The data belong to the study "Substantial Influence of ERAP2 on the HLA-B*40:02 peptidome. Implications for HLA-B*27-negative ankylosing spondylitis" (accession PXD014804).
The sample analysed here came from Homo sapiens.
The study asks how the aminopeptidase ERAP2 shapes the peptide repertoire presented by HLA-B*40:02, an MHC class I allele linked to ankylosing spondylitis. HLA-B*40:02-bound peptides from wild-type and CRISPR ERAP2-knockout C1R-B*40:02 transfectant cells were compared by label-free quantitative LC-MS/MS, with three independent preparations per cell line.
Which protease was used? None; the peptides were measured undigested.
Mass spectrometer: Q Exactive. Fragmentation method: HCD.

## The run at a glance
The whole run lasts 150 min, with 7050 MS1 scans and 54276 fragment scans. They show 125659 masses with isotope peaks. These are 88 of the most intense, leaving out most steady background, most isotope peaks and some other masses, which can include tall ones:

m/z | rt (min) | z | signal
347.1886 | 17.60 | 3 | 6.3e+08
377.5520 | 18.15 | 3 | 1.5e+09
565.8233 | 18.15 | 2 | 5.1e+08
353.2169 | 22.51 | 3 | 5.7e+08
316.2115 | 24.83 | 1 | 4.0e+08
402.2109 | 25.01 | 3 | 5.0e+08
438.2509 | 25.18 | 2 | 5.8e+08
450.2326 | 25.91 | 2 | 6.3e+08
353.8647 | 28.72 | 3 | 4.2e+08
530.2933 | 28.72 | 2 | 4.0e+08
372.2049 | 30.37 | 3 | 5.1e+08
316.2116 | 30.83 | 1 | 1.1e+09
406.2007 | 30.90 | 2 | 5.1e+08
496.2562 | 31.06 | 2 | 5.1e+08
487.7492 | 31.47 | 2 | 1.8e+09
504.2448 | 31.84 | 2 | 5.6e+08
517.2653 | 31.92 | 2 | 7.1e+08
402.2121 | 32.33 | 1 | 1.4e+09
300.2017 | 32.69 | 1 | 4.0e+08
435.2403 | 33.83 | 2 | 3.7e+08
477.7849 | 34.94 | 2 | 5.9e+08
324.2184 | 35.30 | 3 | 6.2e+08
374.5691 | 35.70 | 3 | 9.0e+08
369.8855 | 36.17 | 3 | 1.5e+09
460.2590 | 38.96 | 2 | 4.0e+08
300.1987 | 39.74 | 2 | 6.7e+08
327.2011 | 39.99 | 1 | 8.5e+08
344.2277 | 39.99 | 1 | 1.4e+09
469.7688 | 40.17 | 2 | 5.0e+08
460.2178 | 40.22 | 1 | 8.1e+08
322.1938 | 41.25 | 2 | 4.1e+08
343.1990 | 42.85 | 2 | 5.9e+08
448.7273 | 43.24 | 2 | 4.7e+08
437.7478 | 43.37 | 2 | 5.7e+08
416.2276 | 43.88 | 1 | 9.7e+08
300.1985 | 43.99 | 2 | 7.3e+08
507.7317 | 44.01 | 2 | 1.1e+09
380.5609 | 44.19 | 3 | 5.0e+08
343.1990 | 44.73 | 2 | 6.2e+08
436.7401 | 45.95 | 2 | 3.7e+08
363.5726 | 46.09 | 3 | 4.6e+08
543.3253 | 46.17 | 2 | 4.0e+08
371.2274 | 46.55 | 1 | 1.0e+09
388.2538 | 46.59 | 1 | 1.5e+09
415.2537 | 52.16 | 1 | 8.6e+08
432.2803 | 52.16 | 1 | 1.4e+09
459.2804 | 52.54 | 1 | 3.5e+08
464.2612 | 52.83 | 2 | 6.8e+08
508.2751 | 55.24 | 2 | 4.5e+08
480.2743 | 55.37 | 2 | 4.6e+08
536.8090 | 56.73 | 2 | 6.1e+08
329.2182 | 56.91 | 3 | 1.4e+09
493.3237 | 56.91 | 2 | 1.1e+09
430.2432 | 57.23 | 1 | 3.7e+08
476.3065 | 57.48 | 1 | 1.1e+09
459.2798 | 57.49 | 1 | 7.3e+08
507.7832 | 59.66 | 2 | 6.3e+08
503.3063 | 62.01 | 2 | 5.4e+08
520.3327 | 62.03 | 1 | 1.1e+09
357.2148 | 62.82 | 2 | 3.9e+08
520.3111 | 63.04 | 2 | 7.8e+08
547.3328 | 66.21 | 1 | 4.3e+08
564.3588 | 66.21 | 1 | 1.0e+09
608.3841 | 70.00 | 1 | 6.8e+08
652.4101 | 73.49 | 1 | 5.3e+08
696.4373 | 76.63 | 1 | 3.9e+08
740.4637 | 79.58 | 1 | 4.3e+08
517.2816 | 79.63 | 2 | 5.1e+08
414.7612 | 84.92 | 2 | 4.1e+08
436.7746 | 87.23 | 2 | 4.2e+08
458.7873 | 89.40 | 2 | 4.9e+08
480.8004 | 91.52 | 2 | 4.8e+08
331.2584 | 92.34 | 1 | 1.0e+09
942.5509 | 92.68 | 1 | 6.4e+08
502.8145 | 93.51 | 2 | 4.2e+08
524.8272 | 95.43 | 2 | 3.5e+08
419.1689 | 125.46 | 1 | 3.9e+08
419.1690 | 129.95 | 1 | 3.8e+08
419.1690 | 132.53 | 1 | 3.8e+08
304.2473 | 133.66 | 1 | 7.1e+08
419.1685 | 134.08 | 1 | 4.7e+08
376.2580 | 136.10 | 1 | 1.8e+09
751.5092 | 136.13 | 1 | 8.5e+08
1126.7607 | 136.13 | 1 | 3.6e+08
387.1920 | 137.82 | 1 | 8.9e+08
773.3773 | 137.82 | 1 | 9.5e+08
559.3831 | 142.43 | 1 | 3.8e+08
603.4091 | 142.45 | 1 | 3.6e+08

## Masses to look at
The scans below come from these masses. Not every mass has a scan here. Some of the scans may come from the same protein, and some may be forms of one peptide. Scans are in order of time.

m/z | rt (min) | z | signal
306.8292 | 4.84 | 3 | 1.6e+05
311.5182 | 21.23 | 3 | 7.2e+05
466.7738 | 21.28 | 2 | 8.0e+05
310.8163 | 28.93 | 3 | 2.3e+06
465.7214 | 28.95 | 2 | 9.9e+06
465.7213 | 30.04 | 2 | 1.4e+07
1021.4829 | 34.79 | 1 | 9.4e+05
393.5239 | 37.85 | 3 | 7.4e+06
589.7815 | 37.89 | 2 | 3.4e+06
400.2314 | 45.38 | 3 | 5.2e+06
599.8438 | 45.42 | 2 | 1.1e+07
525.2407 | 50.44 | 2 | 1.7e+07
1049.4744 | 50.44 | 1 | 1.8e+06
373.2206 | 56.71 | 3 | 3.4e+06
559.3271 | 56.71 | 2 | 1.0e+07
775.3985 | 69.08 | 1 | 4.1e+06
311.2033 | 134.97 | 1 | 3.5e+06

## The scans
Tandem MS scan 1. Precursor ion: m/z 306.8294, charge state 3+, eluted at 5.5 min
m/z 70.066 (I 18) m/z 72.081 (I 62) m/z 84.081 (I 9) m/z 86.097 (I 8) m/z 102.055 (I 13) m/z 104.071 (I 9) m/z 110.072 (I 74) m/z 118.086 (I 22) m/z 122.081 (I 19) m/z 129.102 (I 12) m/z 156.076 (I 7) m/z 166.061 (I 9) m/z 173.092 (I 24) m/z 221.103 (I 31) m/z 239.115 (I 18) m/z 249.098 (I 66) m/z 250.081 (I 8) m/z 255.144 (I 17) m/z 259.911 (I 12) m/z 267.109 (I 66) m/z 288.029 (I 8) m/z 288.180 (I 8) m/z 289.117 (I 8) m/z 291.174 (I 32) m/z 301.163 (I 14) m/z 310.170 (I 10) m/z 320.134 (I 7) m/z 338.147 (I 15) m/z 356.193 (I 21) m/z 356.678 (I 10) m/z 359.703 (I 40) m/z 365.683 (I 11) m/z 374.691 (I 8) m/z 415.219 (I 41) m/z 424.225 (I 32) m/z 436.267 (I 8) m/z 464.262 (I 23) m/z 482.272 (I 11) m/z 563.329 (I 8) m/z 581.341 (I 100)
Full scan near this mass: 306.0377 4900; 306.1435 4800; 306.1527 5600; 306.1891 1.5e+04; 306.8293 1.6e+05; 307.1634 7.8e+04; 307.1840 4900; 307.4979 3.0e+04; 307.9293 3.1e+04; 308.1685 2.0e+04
Peak assignments:
- imm(V), 72.081
- imm(L/I), 86.097
- imm(E), 102.055
- y1, 118.086
- a2, 173.092
- b5++, 301.163
- b6-H2O++, 356.678
- y6++, 359.703
- b6++, 365.683
- y7-H2O++, 415.219
- y7++, 424.225
Proposed sequence: AERMIEAV - 80%; AEHYTAKV - 5%
Protein: Anoctamin-6 (ANO6, Q4KMQ2), if the peptide is right

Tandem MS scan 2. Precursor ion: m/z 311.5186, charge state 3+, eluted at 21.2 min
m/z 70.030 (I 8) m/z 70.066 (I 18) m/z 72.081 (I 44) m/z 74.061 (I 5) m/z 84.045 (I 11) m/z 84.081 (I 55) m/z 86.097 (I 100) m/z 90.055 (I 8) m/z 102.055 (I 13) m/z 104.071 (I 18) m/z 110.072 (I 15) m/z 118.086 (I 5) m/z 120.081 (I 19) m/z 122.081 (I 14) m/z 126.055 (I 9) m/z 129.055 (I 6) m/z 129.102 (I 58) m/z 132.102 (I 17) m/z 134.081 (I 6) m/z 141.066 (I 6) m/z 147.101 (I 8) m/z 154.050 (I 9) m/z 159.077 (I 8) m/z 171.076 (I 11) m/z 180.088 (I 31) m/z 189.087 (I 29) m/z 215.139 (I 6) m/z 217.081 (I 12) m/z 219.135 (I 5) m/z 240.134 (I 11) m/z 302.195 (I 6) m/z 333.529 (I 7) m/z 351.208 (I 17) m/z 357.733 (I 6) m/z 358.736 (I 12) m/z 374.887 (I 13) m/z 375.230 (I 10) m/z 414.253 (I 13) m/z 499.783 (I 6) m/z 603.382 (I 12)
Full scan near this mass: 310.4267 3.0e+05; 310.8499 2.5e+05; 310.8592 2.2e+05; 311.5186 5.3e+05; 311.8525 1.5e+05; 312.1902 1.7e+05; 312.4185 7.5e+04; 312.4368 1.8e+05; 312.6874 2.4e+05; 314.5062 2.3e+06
Peak assignments:
- imm(E-H2O), 84.045
- imm(K-NH3), 84.081
- imm(L/I), 86.097
- imm(E), 102.055
- y1, 132.102
- a2, 189.087
- b2, 217.081
- y2, 219.135
- y5++, 302.195
- y6++, 358.736
- y7-H2O++, 414.253
- y5, 603.382
Proposed sequence: SEIKQKSL - 98%
Protein: WW domain-binding protein 4 (WBP4, O75554)

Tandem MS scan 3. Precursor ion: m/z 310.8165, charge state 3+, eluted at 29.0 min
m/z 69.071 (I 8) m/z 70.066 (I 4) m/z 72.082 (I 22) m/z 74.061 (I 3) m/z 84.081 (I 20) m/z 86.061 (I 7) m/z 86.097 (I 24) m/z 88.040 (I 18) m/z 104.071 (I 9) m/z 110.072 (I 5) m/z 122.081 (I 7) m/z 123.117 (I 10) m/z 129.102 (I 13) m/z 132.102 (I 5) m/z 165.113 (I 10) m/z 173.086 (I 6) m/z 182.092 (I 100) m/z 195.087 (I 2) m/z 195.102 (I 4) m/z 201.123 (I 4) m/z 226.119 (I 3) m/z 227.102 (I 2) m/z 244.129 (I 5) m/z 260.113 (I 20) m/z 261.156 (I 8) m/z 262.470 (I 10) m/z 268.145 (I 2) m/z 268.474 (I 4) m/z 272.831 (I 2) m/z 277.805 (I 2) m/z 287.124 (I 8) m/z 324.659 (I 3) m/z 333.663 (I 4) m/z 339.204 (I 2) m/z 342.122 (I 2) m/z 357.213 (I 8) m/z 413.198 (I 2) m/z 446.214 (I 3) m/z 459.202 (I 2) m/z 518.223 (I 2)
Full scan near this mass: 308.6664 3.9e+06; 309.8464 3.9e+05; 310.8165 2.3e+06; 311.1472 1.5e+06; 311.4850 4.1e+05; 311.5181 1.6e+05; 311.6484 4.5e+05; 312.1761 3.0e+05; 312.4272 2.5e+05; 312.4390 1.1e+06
Peak assignments:
- imm(V), 72.082
- imm(K-NH3), 84.081
- imm(L/I), 86.097
- imm(D), 88.040
- imm(H), 110.072
- y2-CH4SO, 201.123
- b2-H2O, 226.119
- b2-NH3, 227.102
- b2, 244.129
- b6-H2O++, 324.659
- b6++, 333.663
- b3-H2O, 339.204
- internal-GHM(ox), 342.122
- b3, 357.213
- y4, 459.202
Proposed sequence: KDIDGHM(ox)V - 99%
Protein: Phospholipid hydroperoxide glutathione peroxidase GPX4 (GPX4, P36969)

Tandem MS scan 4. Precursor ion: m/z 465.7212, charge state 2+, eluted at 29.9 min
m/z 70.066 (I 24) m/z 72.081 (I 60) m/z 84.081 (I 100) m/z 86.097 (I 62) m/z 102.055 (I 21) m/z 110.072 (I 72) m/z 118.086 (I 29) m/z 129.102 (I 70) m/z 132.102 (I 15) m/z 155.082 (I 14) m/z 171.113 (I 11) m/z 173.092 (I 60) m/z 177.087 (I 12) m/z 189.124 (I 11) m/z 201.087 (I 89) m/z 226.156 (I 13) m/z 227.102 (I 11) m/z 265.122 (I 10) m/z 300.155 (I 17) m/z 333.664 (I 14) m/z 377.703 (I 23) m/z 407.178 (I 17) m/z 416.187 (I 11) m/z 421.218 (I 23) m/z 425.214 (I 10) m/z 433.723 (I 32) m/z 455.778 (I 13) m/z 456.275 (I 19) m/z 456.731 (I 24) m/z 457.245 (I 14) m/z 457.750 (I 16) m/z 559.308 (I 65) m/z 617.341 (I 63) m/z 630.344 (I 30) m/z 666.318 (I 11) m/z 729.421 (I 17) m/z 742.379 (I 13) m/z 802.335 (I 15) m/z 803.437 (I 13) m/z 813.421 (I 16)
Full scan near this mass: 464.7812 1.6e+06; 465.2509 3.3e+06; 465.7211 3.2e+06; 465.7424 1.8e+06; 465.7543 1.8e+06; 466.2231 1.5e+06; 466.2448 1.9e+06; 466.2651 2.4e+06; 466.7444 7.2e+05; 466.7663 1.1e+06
Peak assignments:
- imm(V), 72.081
- imm(K-NH3), 84.081
- imm(L/I), 86.097
- imm(H), 110.072
- y1, 118.086
- b2-NH3, 227.102
- y2, 265.122
- b6++, 333.664
- b7++, 407.178
- precursor-CH4SO++, 433.723
- b6, 666.318
- y7, 802.335
Proposed sequence: KDIDGHM(ox)V - 90%
Protein: Phospholipid hydroperoxide glutathione peroxidase GPX4 (GPX4, P36969)

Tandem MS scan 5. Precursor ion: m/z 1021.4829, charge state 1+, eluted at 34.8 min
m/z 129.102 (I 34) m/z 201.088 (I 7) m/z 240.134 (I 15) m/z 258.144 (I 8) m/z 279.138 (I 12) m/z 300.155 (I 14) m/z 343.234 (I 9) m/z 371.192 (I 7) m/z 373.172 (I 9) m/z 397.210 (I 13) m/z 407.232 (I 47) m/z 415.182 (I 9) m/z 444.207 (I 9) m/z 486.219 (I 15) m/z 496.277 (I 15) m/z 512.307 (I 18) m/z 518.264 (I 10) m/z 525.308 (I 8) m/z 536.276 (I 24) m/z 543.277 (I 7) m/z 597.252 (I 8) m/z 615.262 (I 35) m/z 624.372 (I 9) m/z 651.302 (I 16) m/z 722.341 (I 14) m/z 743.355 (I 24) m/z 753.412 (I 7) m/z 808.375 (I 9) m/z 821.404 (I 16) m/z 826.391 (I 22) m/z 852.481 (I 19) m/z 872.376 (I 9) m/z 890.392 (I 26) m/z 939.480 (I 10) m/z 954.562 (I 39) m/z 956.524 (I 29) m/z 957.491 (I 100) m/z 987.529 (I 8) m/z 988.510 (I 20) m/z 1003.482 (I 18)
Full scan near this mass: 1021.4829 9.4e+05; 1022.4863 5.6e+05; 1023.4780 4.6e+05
Peak assignments:
- b2, 201.088
- internal-EK-H2O, 240.134
- internal-EK, 258.144
- y2, 279.138
- b3, 300.155
- y3-CH4SO, 343.234
- b4, 371.192
- internal-DEK, 373.172
- y3, 407.232
- internal-EVAD, 415.182
- internal-ADEK, 444.207
- b5, 486.219
- y4-H2O, 518.264
- y4, 536.276
- b6-H2O, 597.252
- b6, 615.262
- y5, 651.302
- y6, 722.341
- b7, 743.355
- y7, 821.404
- b8-CH4SO, 826.391
- b8-H2O, 872.376
- b8, 890.392
- precursor-CH4SO, 957.491
- precursor-H2O, 1003.482
Proposed sequence: AEVADEKM(ox)L - 99%
Protein: Condensin complex subunit 2 (NCAPH, Q15003)

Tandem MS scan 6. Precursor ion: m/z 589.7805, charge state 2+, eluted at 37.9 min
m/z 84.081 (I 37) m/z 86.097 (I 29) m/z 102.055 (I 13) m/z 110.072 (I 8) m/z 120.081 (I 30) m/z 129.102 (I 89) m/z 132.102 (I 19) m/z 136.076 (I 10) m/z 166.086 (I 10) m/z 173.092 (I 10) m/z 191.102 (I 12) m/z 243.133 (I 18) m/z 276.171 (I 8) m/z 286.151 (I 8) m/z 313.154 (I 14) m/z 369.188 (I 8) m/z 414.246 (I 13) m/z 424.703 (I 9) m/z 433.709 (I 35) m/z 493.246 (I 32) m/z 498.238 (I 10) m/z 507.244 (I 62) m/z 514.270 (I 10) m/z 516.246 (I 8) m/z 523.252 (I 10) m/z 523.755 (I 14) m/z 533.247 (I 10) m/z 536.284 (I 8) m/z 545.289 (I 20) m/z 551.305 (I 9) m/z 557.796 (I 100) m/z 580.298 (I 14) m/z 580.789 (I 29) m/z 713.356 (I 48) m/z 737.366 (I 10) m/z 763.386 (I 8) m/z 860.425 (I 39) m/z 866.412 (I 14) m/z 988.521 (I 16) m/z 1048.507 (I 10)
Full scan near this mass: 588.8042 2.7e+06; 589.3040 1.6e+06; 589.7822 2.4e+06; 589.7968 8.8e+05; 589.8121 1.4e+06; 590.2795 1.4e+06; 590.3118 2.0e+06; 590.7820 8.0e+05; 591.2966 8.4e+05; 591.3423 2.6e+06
Peak assignments:
- imm(K-NH3), 84.081
- imm(E), 102.055
- imm(H), 110.072
- imm(F), 120.081
- y1, 166.086
- b2, 286.151
- y2, 313.154
- b6++, 369.188
- b3, 414.246
- b7-H2O++, 424.703
- b7++, 433.709
- b8-H2O++, 498.238
- b8++, 507.244
- b4, 551.305
- b6, 737.366
- b7, 866.412
Proposed sequence: REKHGEEFF - 99%
Protein: Pre-mRNA-splicing factor SYF2 (SYF2, O95926)

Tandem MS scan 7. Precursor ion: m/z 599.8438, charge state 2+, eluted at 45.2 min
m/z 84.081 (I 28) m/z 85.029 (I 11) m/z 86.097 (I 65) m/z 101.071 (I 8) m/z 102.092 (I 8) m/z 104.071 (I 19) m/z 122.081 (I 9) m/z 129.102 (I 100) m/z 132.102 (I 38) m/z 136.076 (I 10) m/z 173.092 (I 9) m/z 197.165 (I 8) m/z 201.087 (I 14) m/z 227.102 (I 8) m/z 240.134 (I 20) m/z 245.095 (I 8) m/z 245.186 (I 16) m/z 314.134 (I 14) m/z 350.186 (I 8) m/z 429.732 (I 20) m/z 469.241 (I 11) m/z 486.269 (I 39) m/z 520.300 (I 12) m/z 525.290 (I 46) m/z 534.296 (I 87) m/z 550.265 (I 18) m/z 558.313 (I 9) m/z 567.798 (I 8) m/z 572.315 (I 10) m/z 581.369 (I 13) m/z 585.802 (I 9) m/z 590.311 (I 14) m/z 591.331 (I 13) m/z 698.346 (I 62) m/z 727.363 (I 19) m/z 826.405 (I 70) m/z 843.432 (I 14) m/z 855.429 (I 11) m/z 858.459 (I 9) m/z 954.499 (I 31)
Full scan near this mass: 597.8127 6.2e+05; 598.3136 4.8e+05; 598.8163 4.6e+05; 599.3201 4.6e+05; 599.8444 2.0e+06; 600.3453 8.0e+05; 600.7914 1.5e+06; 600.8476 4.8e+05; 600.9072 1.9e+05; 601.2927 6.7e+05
Peak assignments:
- imm(K-NH3), 84.081
- imm(L/I), 86.097
- imm(Q), 101.071
- y1, 132.102
- y2, 245.186
- internal-TPD, 314.134
- b4-NH3, 469.241
- b4, 486.269
- b9-H2O++, 525.290
- b9++, 534.296
- precursor-NH3++, 591.331
- b6, 698.346
- b7, 826.405
- b8, 954.499
Proposed sequence: REVTPDQKLL - 99%
Protein: PRELI domain-containing protein 1, mitochondrial (PRELID1, Q9Y255)

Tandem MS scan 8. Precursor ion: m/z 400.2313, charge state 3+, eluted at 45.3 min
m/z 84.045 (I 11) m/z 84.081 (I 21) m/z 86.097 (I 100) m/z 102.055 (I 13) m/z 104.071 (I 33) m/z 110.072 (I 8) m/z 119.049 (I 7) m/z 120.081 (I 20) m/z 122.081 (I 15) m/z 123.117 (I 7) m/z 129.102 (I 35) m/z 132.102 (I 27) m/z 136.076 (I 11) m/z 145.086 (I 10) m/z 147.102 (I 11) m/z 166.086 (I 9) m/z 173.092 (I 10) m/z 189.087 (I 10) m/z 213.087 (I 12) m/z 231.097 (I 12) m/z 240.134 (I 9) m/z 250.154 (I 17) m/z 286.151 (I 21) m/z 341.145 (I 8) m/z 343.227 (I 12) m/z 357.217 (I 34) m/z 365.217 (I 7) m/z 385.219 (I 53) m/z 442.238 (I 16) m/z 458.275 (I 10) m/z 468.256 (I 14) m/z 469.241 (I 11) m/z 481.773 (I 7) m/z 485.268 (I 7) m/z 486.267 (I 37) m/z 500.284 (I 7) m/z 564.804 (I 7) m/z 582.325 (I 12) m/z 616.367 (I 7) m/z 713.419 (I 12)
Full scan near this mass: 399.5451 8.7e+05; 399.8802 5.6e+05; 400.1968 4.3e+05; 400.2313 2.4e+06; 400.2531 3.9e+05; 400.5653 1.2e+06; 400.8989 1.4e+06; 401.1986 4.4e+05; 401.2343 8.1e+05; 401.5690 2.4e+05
Peak assignments:
- imm(E-H2O), 84.045
- imm(K-NH3), 84.081
- imm(L/I), 86.097
- imm(E), 102.055
- y1, 132.102
- internal-PD, 213.087
- b2, 286.151
- internal-PDQ, 341.145
- y6++, 357.217
- b3, 385.219
- a4, 458.275
- b4-H2O, 468.256
- b4-NH3, 469.241
- internal-DQKL, 485.268
- b4, 486.267
- internal-PDQKL, 582.325
- y5, 616.367
- y6, 713.419
Proposed sequence: REVTPDQKLL - 99%
Protein: PRELI domain-containing protein 1, mitochondrial (PRELID1, Q9Y255)

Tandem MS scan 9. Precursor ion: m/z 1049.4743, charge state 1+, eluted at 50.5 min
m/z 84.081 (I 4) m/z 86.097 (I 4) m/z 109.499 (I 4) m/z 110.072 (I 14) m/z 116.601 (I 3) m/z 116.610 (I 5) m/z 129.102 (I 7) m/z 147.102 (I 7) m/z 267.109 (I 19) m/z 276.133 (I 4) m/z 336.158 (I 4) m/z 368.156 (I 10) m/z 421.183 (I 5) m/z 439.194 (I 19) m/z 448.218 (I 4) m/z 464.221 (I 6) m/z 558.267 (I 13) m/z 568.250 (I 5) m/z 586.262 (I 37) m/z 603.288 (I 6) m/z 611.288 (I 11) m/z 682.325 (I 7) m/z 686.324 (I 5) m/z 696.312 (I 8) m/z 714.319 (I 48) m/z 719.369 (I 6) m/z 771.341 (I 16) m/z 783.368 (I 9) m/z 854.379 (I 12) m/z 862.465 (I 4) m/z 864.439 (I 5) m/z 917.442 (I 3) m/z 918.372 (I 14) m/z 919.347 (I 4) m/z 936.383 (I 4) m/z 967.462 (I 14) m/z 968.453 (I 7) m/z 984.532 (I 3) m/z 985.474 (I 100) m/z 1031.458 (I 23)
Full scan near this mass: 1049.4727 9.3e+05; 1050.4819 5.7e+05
Peak assignments:
- imm(L/I), 86.097
- imm(H), 110.072
- b2, 267.109
- internal-FQ, 276.133
- y3, 336.158
- b3, 368.156
- b4-H2O, 421.183
- b4, 439.194
- internal-TAFQ, 448.218
- y4, 464.221
- a5, 558.267
- b5-H2O, 568.250
- b5, 586.262
- y5, 611.288
- y6, 682.325
- a6, 686.324
- b6-H2O, 696.312
- b6, 714.319
- y7-CH4SO, 719.369
- b7, 771.341
- y7, 783.368
- b8-CH4SO, 854.379
- b8, 918.372
- precursor-CH4SO, 985.474
- precursor-H2O, 1031.458
Proposed sequence: HETAFQGM(ox)L - 99%
Protein: Induced myeloid leukemia cell differentiation protein Mcl-1 (MCL1, Q07820)

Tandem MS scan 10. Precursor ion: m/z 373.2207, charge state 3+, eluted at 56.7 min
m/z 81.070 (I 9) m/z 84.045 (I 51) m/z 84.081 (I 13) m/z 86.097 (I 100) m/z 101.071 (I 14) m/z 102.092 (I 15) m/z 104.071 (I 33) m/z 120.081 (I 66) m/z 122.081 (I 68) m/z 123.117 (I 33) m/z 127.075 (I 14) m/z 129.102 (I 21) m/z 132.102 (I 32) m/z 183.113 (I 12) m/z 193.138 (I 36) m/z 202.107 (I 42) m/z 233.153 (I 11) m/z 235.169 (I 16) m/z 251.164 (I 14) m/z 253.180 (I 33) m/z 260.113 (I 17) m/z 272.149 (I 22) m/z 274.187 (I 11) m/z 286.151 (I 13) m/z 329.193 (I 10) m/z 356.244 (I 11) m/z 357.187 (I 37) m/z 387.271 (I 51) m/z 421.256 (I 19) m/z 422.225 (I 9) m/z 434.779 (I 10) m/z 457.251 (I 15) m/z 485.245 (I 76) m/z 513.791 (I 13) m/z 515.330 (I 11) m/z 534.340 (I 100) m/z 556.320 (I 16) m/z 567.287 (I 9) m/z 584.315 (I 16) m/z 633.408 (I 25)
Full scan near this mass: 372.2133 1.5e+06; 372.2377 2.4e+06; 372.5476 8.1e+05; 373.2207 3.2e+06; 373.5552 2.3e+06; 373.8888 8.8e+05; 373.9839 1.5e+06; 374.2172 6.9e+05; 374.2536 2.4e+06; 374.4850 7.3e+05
Peak assignments:
- imm(E-H2O), 84.045
- imm(L/I), 86.097
- imm(Q), 101.071
- imm(F), 120.081
- y1, 132.102
- b2, 286.151
- a3, 329.193
- b3, 357.187
- y3, 387.271
- a4, 457.251
- b4, 485.245
- y4, 534.340
- a5, 556.320
- b5-NH3, 567.287
- b5, 584.315
- y5, 633.408
Proposed sequence: REAQVFVRL - 99%
Protein: Protein unc-13 homolog D (UNC13D, Q70J99)

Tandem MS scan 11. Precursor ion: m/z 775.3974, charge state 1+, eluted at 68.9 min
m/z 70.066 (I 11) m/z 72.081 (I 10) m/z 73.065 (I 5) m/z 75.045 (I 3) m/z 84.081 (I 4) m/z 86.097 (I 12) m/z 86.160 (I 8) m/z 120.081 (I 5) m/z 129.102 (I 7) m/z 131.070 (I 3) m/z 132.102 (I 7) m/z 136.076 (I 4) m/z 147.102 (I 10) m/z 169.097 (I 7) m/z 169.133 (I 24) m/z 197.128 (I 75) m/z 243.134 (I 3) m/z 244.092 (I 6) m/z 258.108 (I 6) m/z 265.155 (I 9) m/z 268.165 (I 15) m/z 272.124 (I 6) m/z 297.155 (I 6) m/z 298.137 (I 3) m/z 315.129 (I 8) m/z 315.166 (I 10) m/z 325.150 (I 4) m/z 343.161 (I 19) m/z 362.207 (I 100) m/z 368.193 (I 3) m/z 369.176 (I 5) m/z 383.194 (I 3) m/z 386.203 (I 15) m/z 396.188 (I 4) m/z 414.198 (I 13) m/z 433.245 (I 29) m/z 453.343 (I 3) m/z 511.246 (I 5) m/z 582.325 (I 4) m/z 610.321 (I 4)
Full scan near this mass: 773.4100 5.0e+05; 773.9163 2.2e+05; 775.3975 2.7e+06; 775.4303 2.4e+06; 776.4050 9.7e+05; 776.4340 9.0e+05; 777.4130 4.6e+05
Peak assignments:
- imm(P), 70.066
- imm(V), 72.081
- imm(F), 120.081
- internal-AP, 169.097
- internal-PV-CO, 169.133
- internal-PV, 197.128
- b3, 244.092
- y2, 265.155
- internal-VAP, 268.165
- internal-DGV, 272.124
- a4, 315.166
- b4-H2O, 325.150
- b4, 343.161
- y3, 362.207
- a5, 386.203
- b5-H2O, 396.188
- b5, 414.198
- y4, 433.245
- b6, 511.246
- a7, 582.325
- b7, 610.321
Proposed sequence: ADGVAPVF - 90%; DQVAPVF - 5%
Protein: WW domain-binding protein 4 (WBP4, O75554)

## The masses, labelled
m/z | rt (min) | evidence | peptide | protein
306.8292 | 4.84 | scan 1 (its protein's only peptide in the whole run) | AERMIEAV (uncertain) | ANO6, if the peptide is right (rests on one peptide)
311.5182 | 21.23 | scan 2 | SEIKQKSL | WBP4
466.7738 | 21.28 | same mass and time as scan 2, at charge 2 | SEIKQKSL | WBP4
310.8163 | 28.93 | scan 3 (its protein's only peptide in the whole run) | KDIDGHM(ox)V | GPX4 (rests on one peptide)
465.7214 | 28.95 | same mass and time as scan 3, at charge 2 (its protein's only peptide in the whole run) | KDIDGHM(ox)V | GPX4 (rests on one peptide)
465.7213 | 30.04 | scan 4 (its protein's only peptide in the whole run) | KDIDGHM(ox)V | GPX4 (rests on one peptide)
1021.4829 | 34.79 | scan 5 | AEVADEKM(ox)L | NCAPH
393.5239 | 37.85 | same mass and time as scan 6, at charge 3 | REKHGEEFF | SYF2
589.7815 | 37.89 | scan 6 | REKHGEEFF | SYF2
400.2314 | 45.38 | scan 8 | REVTPDQKLL | PRELID1
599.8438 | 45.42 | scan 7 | REVTPDQKLL | PRELID1
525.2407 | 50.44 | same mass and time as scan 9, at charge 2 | HETAFQGM(ox)L | MCL1
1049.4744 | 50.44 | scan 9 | HETAFQGM(ox)L | MCL1
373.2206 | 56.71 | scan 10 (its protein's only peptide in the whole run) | REAQVFVRL | UNC13D (rests on one peptide)
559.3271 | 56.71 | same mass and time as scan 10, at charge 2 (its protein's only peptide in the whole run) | REAQVFVRL | UNC13D (rests on one peptide)
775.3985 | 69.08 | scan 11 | ADGVAPVF | WBP4
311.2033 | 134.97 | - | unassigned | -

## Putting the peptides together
- Scans 2 and 11: 2 peptides of WW domain-binding protein 4 (WBP4, O75554). These scans cover residues 45-52 and 349-356 of its 376 residues.